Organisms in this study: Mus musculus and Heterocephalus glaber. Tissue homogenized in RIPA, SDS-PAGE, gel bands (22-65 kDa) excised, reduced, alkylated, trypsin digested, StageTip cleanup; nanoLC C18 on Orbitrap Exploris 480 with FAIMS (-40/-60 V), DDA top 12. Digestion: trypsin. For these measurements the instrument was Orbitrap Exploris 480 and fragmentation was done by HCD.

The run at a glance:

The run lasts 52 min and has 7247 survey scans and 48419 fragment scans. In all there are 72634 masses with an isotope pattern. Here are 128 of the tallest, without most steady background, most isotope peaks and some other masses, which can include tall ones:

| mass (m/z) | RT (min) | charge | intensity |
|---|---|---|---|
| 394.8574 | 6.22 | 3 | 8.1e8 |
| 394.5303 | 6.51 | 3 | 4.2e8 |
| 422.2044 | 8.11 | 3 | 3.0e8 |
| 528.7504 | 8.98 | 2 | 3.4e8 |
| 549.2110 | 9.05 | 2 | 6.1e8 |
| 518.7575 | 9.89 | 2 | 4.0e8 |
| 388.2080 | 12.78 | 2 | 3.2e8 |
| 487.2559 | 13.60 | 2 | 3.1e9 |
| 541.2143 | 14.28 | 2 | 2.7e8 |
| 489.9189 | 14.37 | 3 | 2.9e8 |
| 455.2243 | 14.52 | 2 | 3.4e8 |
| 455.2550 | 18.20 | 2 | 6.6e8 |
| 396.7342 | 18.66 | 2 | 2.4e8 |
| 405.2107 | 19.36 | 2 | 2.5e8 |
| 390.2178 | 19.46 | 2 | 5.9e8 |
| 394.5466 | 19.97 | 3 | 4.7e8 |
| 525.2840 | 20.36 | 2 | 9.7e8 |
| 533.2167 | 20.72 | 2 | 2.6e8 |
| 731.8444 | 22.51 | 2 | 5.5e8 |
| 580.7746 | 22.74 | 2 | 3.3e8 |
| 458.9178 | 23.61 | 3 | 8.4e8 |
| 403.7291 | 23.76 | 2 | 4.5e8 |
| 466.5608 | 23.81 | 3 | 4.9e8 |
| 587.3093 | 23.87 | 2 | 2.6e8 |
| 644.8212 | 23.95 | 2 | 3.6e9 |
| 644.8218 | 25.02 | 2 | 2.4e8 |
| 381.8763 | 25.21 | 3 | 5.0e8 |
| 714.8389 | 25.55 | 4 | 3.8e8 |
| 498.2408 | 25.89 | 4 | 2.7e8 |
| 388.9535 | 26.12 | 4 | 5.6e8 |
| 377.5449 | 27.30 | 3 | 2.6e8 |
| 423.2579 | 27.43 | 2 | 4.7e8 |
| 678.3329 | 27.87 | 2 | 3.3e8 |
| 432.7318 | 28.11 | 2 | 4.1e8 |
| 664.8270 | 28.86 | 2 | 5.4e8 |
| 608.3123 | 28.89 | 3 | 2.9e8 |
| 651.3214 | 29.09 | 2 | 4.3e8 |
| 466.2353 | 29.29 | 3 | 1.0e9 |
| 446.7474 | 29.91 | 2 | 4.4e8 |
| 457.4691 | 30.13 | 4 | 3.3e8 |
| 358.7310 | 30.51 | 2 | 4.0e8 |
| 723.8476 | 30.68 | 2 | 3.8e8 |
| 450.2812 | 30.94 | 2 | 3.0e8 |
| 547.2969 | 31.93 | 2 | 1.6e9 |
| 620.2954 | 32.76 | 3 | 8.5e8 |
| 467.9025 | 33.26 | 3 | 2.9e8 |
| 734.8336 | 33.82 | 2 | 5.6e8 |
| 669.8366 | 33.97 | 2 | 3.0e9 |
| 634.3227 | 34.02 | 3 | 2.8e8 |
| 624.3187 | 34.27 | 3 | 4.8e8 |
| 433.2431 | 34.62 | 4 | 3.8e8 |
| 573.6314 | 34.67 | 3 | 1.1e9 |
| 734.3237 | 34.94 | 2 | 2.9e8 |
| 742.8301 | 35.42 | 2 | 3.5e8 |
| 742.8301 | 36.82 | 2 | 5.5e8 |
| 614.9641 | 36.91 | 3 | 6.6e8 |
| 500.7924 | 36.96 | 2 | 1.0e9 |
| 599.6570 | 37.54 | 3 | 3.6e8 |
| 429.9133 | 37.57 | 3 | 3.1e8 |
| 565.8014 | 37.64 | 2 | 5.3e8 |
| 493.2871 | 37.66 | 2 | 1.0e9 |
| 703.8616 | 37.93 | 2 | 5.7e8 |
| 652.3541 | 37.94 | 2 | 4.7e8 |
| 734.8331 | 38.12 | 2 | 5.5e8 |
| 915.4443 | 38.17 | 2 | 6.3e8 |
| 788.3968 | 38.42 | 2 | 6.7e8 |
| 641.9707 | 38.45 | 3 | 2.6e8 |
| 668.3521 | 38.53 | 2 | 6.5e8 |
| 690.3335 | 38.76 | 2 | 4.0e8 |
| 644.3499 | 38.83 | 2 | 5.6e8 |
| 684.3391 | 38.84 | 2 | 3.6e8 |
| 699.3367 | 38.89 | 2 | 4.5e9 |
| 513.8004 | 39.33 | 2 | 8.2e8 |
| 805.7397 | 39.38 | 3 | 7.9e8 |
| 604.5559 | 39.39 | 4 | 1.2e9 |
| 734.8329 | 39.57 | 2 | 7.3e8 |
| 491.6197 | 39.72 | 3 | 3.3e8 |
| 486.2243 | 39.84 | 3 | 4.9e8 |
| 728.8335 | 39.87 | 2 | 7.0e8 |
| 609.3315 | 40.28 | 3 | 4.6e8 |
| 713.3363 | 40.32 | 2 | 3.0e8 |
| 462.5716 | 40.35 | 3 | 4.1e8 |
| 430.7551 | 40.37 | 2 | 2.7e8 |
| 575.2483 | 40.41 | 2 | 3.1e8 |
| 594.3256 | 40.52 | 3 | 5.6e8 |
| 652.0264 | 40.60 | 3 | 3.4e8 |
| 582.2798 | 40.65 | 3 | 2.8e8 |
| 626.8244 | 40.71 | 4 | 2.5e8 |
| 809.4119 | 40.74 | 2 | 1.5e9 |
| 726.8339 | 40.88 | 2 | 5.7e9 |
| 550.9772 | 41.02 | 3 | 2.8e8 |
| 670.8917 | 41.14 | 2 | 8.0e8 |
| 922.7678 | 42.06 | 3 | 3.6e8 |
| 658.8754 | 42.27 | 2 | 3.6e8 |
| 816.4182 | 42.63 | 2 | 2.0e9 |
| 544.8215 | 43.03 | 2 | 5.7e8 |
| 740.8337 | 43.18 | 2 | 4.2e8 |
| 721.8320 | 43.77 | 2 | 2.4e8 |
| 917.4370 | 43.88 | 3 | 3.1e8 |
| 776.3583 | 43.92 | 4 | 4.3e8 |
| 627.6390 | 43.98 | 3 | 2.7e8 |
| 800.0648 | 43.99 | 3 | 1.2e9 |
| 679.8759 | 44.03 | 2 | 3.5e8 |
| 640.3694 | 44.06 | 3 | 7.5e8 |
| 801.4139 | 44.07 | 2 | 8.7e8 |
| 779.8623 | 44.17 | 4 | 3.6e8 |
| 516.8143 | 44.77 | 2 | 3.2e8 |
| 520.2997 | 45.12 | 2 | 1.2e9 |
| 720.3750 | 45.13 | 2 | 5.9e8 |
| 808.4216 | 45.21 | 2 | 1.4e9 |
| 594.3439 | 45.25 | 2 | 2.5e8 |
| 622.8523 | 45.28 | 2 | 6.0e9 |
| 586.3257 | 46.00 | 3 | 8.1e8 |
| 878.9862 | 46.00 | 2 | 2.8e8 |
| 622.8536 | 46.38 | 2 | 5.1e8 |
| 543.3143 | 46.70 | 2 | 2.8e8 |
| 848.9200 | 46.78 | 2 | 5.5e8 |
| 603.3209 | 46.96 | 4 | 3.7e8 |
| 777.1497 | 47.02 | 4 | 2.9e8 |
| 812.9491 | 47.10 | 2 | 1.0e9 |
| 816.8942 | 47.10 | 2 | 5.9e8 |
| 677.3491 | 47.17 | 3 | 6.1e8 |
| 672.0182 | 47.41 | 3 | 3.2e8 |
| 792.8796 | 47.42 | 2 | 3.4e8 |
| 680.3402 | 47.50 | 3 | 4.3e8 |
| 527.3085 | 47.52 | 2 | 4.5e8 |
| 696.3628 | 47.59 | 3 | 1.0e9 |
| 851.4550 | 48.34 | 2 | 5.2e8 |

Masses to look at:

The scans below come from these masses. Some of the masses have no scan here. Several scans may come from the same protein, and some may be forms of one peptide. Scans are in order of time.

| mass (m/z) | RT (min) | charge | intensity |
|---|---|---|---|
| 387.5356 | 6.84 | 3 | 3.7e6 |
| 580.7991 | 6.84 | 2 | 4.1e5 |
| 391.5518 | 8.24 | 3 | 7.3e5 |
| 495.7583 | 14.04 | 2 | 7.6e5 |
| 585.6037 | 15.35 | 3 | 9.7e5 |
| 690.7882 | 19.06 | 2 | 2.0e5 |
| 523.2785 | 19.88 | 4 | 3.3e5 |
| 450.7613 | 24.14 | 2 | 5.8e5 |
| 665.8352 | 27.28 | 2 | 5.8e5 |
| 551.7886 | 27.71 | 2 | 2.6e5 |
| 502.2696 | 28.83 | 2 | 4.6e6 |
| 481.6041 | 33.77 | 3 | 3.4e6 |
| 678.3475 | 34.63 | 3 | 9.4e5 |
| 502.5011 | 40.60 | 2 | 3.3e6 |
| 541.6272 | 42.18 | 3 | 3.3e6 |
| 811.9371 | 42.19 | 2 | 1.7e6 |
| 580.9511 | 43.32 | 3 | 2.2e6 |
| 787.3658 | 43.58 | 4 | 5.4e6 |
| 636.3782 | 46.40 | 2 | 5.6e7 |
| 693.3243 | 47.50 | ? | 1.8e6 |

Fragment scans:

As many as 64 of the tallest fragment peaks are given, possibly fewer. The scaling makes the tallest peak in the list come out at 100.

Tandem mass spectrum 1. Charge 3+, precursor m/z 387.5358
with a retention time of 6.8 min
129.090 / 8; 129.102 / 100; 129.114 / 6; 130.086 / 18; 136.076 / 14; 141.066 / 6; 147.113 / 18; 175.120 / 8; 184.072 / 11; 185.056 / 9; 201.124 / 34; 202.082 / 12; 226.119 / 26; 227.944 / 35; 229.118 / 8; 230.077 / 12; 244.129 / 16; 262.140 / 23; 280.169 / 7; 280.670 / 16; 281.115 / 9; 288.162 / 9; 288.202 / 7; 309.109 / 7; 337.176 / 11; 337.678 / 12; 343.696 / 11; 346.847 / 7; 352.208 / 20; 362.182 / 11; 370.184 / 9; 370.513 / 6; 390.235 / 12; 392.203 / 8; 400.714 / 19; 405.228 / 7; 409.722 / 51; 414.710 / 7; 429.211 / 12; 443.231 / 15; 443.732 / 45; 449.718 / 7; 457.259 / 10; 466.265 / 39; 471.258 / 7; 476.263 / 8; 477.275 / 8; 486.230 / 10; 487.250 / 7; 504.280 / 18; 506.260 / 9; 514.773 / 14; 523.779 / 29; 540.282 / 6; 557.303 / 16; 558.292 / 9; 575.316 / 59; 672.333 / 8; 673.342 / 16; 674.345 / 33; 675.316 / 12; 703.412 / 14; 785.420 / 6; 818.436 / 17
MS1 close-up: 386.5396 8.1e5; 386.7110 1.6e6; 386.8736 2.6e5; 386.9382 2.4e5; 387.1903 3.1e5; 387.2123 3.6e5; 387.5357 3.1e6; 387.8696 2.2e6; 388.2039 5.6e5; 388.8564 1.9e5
Proposed sequence: NDLDKANKDK
Est. probability: 99%
Protein: Phosphatidylinositol 3,4,5-trisphosphate 3-phosphatase and dual-specificity protein phosphatase PTEN (Pten, O08586, Mus musculus)
Annotation: y1-H2O 129.102 | y5 575.316 | y7++ 409.722 | y8++ 466.265 | int(DL-CO) 201.124 | y9++ 523.779 | y2 262.140 | y6++ 352.208 | y7-H2O++ 400.714 | y1-NH3 130.086 | y1 147.113 | y4 504.280 | y7 818.436 | y2-H2O 244.129 | y5-H2O 557.303 | y9-H2O++ 514.773 | y6 703.412 | b2 230.077 | y3 390.235 | int(DKAN) 429.211 | a2 202.082 | y6-NH3++ 343.696 | y8-H2O++ 457.259 | y5-NH3 558.292 | y5++ 288.162 | int(DL) 229.118 | y4-NH3 487.250

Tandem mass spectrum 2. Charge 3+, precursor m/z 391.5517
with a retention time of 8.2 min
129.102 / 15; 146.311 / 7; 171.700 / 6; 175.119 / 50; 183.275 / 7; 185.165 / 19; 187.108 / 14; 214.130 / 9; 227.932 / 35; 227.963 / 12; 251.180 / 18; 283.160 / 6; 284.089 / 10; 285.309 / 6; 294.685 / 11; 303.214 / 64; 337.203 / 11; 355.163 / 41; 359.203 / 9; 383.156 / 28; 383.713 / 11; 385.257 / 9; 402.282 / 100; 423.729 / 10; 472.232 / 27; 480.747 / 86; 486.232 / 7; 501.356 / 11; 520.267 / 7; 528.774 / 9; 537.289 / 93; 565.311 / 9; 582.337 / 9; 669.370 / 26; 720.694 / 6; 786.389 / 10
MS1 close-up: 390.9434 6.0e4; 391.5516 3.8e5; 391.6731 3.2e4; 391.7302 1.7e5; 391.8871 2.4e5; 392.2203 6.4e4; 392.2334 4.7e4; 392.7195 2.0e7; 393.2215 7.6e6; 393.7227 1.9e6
Proposed sequence: VLNEEERKR
Est. probability: 99%
Protein: Catalase (Cat, P24270, Mus musculus)
Annotation: y8++ 537.289 | y7++ 480.747 | y2 303.214 | y1 175.119 | y7-NH3++ 472.232 | a2 185.165 | y4++ 294.685 | y6++ 423.729 | y8-NH3++ 528.774 | y5++ 359.203

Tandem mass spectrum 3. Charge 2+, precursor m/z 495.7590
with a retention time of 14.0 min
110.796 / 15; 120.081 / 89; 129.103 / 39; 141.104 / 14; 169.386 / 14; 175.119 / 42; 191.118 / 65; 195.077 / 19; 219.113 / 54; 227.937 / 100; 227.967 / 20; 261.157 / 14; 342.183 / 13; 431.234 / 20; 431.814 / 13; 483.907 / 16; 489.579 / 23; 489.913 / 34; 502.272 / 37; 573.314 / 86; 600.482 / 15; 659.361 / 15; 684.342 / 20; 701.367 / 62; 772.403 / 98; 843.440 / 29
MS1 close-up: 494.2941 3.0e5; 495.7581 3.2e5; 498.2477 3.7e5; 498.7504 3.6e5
Proposed sequence: FAAQAAQQR
Est. probability: 99%
Protein: Copine-1 (Cpne1, Q8C166, Mus musculus)
Annotation: y7 772.403 | immonium F 120.081 | y5 573.314 | a2 191.118 | y6 701.367 | b2 219.113 | y1 175.119 | y4 502.272 | y8 843.440 | y6-NH3 684.342 | y3 431.234

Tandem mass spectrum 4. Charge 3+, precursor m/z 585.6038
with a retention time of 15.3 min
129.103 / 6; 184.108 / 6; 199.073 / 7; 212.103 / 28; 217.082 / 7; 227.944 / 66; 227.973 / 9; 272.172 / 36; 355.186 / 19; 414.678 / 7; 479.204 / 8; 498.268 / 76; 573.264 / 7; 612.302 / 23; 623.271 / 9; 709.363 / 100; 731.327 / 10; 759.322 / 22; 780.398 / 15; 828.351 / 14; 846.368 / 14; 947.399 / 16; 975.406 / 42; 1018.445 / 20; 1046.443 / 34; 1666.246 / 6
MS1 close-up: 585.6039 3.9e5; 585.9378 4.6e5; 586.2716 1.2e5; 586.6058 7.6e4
Proposed sequence: ESRAEGESEAPNPEPR
Est. probability: 99%
Protein: Serine and arginine-rich splicing factor 4 (Srsf4, Q542V3, Mus musculus)
Annotation: y6 709.363 | y4 498.268 | b9 975.406 | y2 272.172 | b10 1046.443 | int(PN) 212.103 | y5 612.302 | b7 759.322 | a10 1018.445 | y6++ 355.186 | y7 780.398 | b8 846.368 | b8-H2O 828.351 | b9-H2O++ 479.204 | b5 573.264 | b8-H2O++ 414.678 | b2-H2O 199.073 | b2 217.082 | int(PN-CO) 184.108

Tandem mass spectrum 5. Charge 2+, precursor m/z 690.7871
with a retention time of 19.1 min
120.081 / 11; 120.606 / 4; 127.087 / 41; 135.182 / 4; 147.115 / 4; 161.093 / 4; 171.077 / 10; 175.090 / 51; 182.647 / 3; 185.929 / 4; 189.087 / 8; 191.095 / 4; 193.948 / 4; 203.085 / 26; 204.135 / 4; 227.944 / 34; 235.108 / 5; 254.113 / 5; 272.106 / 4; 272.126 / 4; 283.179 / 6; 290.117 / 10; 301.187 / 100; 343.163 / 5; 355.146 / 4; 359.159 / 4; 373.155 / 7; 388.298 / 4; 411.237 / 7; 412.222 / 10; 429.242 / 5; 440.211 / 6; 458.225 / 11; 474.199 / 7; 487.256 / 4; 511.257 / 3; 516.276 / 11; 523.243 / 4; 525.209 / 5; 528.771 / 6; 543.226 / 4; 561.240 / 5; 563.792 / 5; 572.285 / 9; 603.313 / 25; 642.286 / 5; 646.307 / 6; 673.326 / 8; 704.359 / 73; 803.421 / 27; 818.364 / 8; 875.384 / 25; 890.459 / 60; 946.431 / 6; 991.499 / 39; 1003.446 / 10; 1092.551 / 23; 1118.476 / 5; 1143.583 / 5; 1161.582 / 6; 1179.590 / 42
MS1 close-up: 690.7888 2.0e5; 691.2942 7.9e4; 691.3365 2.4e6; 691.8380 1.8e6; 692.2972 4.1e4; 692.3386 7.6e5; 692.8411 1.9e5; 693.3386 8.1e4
Proposed sequence: no reliable match
Seems to contain ions of: AMSTTSVTSSQPGK [z=2] - y1 147.115 | b2 203.085 | y2 204.135 | b3 290.117 | y3 301.187 | y5 516.276 | y6 603.313 | y7 704.359 | y8 803.421 | y9 890.459 | y10 991.499 | y11 1092.551 | y12 1179.590

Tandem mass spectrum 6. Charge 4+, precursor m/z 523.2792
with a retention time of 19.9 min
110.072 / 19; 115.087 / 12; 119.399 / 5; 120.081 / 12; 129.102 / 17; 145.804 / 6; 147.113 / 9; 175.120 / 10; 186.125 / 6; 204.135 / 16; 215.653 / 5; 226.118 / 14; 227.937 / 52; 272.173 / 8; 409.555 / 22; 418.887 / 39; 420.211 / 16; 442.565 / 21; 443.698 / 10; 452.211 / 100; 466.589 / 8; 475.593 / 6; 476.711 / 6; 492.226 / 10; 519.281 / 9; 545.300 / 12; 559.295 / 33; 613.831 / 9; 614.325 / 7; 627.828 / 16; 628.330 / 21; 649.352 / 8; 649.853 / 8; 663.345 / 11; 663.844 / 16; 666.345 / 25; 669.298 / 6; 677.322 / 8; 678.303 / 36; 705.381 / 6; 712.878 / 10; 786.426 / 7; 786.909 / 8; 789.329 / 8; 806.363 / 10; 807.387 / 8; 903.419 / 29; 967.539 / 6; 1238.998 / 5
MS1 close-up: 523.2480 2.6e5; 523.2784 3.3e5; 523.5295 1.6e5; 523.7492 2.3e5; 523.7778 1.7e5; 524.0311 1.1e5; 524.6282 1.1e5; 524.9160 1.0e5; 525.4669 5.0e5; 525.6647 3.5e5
Proposed sequence: SRPHEGTRPVHAVFVSEGK
Est. probability: 90%
Protein: Coronin (Coro1a, G5BRC3, Heterocephalus glaber)
Annotation: b11+++ 418.887 | b10++ 559.295 | y6 666.345 | b11++ 13C 628.330 | b12+++ 442.565 | immonium H 110.072 | y1-H2O 129.102 | b11++ 627.828 | b12++ 13C 663.844 | y2 204.135 | y4 420.211 | immonium F 120.081 | b12++ 663.345 | b13++ 712.878 | y1 147.113 | y5 519.281 | b14++ 786.426 | y2-H2O 186.125 | b13+++ 475.593 | y13-NH3++ 705.381

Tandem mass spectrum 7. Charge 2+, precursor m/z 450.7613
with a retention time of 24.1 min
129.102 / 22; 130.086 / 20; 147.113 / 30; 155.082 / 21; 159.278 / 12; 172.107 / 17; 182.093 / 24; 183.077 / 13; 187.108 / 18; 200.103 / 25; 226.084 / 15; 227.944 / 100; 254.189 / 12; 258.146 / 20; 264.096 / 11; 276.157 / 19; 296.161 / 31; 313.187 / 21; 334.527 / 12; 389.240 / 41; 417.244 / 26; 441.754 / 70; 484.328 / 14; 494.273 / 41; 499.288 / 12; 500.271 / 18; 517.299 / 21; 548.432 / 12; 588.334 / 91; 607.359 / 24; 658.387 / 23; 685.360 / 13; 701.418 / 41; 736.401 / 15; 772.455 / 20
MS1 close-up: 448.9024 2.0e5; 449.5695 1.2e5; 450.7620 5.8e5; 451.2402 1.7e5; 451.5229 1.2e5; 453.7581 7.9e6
Proposed sequence: QALAQLEK
Est. probability: 99%
Protein: Voltage-dependent L-type calcium channel subunit beta-1 (Cacnb1, Q8R3Z5, Mus musculus)
Annotation: y5 588.334 | parent-H2O++ 441.754 | b5-H2O 494.273 | y6 701.418 | y3 389.240 | b3-NH3 296.161 | y1 147.113 | b2 200.103 | b6-H2O 607.359 | b2-H2O 182.093 | y1-H2O 129.102 | b3 313.187 | y4 517.299 | y1-NH3 130.086 | y7 772.455 | y2-H2O 258.146 | y2 276.157 | y4-NH3 500.271 | a2 172.107 | b7-H2O 736.401 | b2-NH3 183.077 | y4-H2O 499.288

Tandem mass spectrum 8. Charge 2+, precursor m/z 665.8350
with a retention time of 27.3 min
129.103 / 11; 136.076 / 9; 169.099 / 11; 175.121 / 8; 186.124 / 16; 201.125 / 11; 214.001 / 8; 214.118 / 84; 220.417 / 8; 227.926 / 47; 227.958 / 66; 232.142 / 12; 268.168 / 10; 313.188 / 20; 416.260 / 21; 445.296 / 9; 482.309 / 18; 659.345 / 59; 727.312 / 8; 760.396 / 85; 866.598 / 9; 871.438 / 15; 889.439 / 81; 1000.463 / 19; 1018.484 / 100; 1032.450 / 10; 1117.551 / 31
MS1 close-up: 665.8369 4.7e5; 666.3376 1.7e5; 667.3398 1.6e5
Proposed sequence: VNVEETGGEALGR
Est. probability: 99%
Protein: Hemoglobin subunit beta (LOC101696428, A0A0A7HRP5, Heterocephalus glaber) (or a close relative)
Annotation: y10 1018.484 | y8 760.396 | b2 214.118 | y9 889.439 | y7 659.345 | y11 1117.551 | y4 416.260 | b3 313.188 | y10-H2O 1000.463 | a2 186.124 | y9-H2O 871.438 | y2 232.142 | y1 175.121

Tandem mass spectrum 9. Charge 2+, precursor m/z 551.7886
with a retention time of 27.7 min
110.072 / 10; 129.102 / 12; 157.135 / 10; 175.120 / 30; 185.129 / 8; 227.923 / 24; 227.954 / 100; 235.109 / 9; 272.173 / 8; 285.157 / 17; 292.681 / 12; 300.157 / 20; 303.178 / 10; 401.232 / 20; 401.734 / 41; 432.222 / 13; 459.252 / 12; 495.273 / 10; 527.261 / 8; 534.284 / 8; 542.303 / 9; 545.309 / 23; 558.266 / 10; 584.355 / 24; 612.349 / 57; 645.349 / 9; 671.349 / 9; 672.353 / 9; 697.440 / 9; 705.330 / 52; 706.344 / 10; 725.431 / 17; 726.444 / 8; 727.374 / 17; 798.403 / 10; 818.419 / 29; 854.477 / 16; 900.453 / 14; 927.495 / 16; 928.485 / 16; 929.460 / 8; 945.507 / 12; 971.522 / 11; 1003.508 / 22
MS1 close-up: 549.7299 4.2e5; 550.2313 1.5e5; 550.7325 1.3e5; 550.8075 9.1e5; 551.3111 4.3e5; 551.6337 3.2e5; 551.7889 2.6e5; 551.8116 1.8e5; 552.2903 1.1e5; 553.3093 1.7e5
Proposed sequence: VGQIC(cam)LEQR
Est. probability: 99%
Protein: Ras-GEF domain-containing family member 1A (GW7_12736, G5BD15, Heterocephalus glaber)
Annotation: y5 705.330 | y1 175.120 | y6 818.419 | y4 545.309 | y8 1003.508 | b3 285.157 | y7-H2O 928.485 | y3 432.222 | a2 129.102 | y2 303.178 | b5 558.266 | b6 671.349 | y7-NH3 929.460

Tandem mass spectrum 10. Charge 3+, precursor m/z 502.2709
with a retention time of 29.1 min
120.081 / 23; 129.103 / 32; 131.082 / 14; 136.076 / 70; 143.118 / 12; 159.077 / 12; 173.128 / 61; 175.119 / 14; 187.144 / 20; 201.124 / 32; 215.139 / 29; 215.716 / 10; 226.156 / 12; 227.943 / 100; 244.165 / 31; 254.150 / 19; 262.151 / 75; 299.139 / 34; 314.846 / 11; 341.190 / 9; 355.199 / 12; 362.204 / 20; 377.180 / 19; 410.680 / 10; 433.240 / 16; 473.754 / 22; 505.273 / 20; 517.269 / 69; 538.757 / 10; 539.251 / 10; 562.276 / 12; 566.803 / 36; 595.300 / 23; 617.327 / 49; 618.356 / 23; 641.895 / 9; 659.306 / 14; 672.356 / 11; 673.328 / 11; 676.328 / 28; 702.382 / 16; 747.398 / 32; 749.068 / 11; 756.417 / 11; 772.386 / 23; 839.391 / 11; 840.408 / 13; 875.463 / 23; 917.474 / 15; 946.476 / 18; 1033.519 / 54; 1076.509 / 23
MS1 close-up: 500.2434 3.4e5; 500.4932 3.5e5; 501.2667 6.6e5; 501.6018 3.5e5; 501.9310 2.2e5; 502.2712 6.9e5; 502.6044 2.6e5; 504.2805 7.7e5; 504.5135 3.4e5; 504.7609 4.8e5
Proposed sequence: GTITVSAQELKDSR
Est. probability: 99%
Protein: Copine-1 (Cpne1, Q8C166, Mus musculus)
Annotation: y2 262.151 | y9++ 517.269 | int(TV-CO) 173.128 | y9 1033.519 | y11++ 617.327 | y10++ 566.803 | y6 747.398 | int(TV) 201.124 | a3 244.165 | int(TI) 215.139 | y5 618.356 | y7 875.463 | y8++ 473.754 | y4 505.273 | int(TI-CO) 187.144 | b3-H2O 254.150 | y3 377.180 | a2 131.082 | y1 175.119 | b2 159.077 | b4-H2O 355.199

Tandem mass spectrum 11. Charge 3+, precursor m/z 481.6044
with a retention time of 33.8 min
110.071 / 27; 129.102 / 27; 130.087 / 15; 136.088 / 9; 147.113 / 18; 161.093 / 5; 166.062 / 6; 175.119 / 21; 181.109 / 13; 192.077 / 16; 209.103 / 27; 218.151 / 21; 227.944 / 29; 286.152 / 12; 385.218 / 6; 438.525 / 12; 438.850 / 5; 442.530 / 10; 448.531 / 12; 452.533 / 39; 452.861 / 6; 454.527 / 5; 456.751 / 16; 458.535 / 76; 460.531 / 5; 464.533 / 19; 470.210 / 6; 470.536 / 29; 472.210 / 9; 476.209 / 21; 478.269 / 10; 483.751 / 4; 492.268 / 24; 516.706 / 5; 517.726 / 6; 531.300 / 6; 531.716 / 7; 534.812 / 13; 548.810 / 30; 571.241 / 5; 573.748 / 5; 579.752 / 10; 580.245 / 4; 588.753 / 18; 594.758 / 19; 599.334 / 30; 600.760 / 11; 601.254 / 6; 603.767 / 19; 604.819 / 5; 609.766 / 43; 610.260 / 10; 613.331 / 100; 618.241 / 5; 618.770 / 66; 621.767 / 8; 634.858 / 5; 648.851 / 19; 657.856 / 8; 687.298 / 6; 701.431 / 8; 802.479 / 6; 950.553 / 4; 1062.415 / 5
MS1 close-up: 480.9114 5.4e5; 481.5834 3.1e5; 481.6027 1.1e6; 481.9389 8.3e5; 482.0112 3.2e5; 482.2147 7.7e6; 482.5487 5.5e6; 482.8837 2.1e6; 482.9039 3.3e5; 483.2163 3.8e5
Proposed sequence: RLDRLEEALEAK
Est. probability: 99%
Protein: Coronin (Coro1a, G5BRC3, Heterocephalus glaber)
Annotation: b10++ 613.331 | b9++ 548.810 | y1-H2O 129.102 | b8++ 492.268 | y2 218.151 | b11++ 648.851 | y1 147.113 | b7++ 456.751 | y1-NH3 130.087 | b3 385.218 | b10-NH3++ 604.819 | b8-NH3++ 483.751

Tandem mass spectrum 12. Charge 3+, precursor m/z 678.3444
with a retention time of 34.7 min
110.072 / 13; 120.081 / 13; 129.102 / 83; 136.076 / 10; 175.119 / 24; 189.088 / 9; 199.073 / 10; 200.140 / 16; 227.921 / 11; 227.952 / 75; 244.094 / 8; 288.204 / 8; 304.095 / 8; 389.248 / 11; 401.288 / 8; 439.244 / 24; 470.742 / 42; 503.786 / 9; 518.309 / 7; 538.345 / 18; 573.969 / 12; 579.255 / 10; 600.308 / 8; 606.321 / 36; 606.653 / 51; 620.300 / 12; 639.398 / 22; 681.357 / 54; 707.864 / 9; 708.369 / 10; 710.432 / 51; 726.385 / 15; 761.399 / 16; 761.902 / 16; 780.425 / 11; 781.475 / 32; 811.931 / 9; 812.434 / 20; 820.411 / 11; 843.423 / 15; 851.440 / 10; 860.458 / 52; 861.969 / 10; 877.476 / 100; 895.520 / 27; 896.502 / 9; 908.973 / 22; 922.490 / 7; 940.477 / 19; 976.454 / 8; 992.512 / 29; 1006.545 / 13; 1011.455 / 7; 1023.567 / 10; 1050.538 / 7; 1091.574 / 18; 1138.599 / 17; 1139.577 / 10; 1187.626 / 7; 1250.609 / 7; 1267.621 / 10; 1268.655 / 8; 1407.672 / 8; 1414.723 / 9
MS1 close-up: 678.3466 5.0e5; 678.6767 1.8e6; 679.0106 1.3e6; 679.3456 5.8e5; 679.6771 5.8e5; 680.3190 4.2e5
Proposed sequence: ESPPTGTSGKVDPVYETLR
Est. probability: 99%
Protein: SH3 and cysteine-rich domain-containing protein 2 (Stac2, Q8R1B0, Mus musculus)
Annotation: y7 877.476 | y5 681.357 | y16++ 860.458 | y17+++ 13C 606.653 | y17+++ 606.321 | y8 992.512 | y1 175.119 | y7++ 439.244 | y17++ 908.973 | y9 1091.574 | y14++ 13C 761.902 | y14++ 761.399 | y16+++ 573.969 | y6 780.425 | y3 389.248 | y16-H2O++ 851.440 | b2-H2O 199.073 | immonium Y 136.076 | y15++ 811.931 | a2 189.088 | y2 288.204

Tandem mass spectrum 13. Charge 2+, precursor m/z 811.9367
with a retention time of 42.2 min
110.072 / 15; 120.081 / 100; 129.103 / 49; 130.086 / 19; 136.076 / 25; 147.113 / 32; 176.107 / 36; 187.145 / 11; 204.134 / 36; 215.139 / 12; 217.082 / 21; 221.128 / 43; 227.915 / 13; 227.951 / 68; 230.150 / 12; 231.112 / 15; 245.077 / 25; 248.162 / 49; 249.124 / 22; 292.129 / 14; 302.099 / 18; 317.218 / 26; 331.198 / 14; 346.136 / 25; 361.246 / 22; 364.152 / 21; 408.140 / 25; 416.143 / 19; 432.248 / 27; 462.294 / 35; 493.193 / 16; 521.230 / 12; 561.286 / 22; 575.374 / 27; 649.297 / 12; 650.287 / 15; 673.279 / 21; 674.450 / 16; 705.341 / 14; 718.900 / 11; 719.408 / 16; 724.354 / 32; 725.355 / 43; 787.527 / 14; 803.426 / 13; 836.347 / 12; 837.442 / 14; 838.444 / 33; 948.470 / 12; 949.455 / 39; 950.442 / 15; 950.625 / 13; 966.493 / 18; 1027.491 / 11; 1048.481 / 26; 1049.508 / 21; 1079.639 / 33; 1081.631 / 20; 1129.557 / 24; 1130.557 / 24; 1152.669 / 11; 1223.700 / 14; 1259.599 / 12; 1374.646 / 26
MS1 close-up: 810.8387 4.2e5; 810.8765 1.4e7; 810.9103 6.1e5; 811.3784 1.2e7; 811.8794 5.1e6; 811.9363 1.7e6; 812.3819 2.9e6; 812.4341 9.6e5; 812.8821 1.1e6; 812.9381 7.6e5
Proposed sequence: ADNDKEYLVLTLTK
Est. probability: 99%
Protein: Phosphatidylinositol 3,4,5-trisphosphate 3-phosphatase and dual-specificity protein phosphatase PTEN (Pten, O08586, Mus musculus)
Annotation: y2 248.162 | y1-H2O 129.103 | y4 462.294 | y9 1079.639 | y1 147.113 | y5 575.374 | b9 1048.481 | immonium Y 136.076 | y3 361.246 | b6 673.279 | b4 416.143 | y1-NH3 130.086 | y6 674.450 | y7 787.527 | parent-NH3++ 803.426 | y2-H2O 230.150 | b7 836.347 | y12++ 718.900
Further peaks fit a co-eluting peptide: FTDEYQLYEDIGK [z=2] - y2 204.134 | b2 249.124 | y3 317.218 | b3 364.152 | y4 432.248 | b4 493.193 | y5 561.286 | y6 724.354 | y7 837.442

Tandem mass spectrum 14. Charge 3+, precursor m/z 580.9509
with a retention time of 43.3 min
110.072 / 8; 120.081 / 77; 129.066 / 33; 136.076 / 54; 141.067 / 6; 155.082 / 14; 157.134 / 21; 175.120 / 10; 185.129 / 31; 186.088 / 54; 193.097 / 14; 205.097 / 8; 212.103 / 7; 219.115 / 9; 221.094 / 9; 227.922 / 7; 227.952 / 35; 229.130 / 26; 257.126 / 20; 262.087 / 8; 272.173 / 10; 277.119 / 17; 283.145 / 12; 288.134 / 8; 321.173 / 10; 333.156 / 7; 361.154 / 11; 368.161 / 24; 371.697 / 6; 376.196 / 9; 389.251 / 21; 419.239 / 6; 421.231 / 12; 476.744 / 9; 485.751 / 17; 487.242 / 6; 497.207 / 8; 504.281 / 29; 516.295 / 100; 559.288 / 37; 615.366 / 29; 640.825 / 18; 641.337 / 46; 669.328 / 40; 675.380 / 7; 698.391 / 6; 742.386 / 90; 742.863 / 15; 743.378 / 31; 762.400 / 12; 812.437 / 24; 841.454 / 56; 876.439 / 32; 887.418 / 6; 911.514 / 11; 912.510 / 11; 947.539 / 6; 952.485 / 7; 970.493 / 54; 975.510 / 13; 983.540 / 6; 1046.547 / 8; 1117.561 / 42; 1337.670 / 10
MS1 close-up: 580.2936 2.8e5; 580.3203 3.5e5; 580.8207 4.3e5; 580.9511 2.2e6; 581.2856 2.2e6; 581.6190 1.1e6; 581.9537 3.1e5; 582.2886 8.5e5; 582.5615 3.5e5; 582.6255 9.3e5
Proposed sequence: GAGAFGYFEVTHDITR
Est. probability: 99%
Protein: Catalase (Cat, P24270, Mus musculus)
Annotation: y6 742.386 | immonium F 120.081 | y7 841.454 | immonium Y 136.076 | y8 970.493 | b3 186.088 | y5 641.337 | y9 1117.561 | y11++ 669.328 | y9++ 559.288 | b2 129.066 | y4 504.281 | a4 229.130 | int(FGY) 368.161 | y3 389.251 | b4 257.126 | y10++ 640.825 | y8++ 485.751 | int(FE) 277.119 | y12++ 742.863 | int(GY-CO) 193.097 | y7++ 421.231 | y11 1337.670 | y1 175.120 | y5++ 321.173 | y8-H2O++ 476.744 | int(AF) 219.115 | int(GY) 221.094 | int(FG) 205.097 | int(GYFE) 497.207 | immonium H 110.072 | y8-H2O 952.485 | int(GAFG) 333.156 | y6++ 371.697

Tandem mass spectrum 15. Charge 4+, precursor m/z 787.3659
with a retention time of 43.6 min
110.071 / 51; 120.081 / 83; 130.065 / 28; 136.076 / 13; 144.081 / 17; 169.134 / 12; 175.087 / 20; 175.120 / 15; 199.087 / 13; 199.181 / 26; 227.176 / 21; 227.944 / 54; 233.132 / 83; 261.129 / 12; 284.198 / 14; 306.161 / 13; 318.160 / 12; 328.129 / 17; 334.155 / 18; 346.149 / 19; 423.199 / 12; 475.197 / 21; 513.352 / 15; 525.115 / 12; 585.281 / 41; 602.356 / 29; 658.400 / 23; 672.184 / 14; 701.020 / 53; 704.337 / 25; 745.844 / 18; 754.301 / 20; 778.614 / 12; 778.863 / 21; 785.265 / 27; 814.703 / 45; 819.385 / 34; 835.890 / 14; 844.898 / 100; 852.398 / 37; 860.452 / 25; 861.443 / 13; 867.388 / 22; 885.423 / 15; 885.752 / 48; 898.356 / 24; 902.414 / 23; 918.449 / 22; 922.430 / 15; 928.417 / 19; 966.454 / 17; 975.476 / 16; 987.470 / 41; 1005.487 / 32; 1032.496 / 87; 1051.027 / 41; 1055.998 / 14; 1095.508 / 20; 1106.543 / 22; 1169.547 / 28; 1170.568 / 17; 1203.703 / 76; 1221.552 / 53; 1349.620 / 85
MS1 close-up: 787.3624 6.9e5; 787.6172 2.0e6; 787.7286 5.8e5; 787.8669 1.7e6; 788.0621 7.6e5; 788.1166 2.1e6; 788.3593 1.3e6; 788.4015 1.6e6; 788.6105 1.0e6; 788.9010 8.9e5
Proposed sequence: FWEVISDEHSIDPTGTYHGDSDLQLER
Est. probability: 40%
Annotation: y15++ 844.898 | y9 1032.496 | immonium F 120.081 | immonium H 110.071 | y10++ 585.281 | y10 1169.547 | y7 860.452 | y5 658.400 | y16++ 902.414 | y13++ 745.844 | b2 334.155 | y8 975.476 | y1 175.120 | y15-H2O++ 835.890 | immonium Y 136.076 | a2 306.161

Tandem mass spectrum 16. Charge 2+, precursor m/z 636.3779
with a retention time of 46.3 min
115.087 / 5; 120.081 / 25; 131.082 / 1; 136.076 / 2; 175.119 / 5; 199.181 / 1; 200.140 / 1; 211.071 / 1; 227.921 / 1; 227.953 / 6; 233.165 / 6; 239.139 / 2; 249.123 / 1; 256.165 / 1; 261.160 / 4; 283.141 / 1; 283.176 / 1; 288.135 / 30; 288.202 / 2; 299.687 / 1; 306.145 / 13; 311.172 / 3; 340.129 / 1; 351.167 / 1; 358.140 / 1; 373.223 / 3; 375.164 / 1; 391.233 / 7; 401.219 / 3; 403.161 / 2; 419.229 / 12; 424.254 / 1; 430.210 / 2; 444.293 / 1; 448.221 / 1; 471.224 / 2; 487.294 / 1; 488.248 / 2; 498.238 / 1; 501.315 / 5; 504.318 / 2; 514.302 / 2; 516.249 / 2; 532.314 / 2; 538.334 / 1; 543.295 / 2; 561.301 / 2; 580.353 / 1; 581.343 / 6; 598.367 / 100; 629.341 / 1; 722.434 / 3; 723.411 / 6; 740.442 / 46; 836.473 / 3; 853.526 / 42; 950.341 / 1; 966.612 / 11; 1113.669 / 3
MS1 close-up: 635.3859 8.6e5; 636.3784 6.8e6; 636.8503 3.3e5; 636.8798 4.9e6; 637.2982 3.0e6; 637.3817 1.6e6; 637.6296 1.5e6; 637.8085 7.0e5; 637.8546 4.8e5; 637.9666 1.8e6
Proposed sequence: no confident match

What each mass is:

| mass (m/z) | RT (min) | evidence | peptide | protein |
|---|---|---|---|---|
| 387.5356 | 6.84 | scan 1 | NDLDKANKDK | Pten |
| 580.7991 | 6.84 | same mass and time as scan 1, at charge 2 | NDLDKANKDK | Pten |
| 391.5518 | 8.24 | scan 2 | VLNEEERKR | Cat |
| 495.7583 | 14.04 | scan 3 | FAAQAAQQR | Cpne1 |
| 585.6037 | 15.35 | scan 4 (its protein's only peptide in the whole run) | ESRAEGESEAPNPEPR | Srsf4 (rests on one peptide) |
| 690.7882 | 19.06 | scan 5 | not assigned | - |
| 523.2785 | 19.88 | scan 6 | SRPHEGTRPVHAVFVSEGK | Coro1a |
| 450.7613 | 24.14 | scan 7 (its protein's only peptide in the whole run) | QALAQLEK | Cacnb1 (rests on one peptide) |
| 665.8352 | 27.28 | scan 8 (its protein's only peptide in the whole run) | VNVEETGGEALGR | Hemoglobin subunit beta (A0A0A7HRP5) (or a close relative) (rests on one peptide) |
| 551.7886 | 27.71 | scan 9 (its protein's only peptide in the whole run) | VGQIC(cam)LEQR | Ras-GEF domain-containing family member 1A (G5BD15) (rests on one peptide) |
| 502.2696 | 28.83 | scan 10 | GTITVSAQELKDSR | Cpne1 |
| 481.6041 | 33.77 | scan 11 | RLDRLEEALEAK | Coro1a |
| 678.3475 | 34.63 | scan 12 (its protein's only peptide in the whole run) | ESPPTGTSGKVDPVYETLR | Stac2 (rests on one peptide) |
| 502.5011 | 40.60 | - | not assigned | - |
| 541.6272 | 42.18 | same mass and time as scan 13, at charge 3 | ADNDKEYLVLTLTK | Pten |
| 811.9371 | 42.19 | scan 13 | ADNDKEYLVLTLTK | Pten |
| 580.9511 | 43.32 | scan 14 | GAGAFGYFEVTHDITR | Cat |
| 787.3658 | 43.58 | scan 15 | FWEVISDEHSIDPTGTYHGDSDLQLER (only a guess) | - |
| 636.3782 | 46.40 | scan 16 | not assigned | - |
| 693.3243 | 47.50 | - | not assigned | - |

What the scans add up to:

- Scans 1 and 13: 2 peptides of Phosphatidylinositol 3,4,5-trisphosphate 3-phosphatase and dual-specificity protein phosphatase PTEN (Pten, O08586, Mus musculus). These scans cover residues 309-332 of its 403 residues.
- Scans 2 and 14: 2 peptides of Catalase (Cat, P24270, Mus musculus). These scans cover residues 78-93 and 450-458 of its 527 residues.
- Scans 3 and 10: 2 peptides of Copine-1 (Cpne1, Q8C166, Mus musculus). These scans cover residues 124-137 and 400-408 of its 536 residues.
- Scans 6 and 11: 2 peptides of Coronin (Coro1a, G5BRC3, Heterocephalus glaber). These scans cover residues 215-233 and 450-461 of its 461 residues.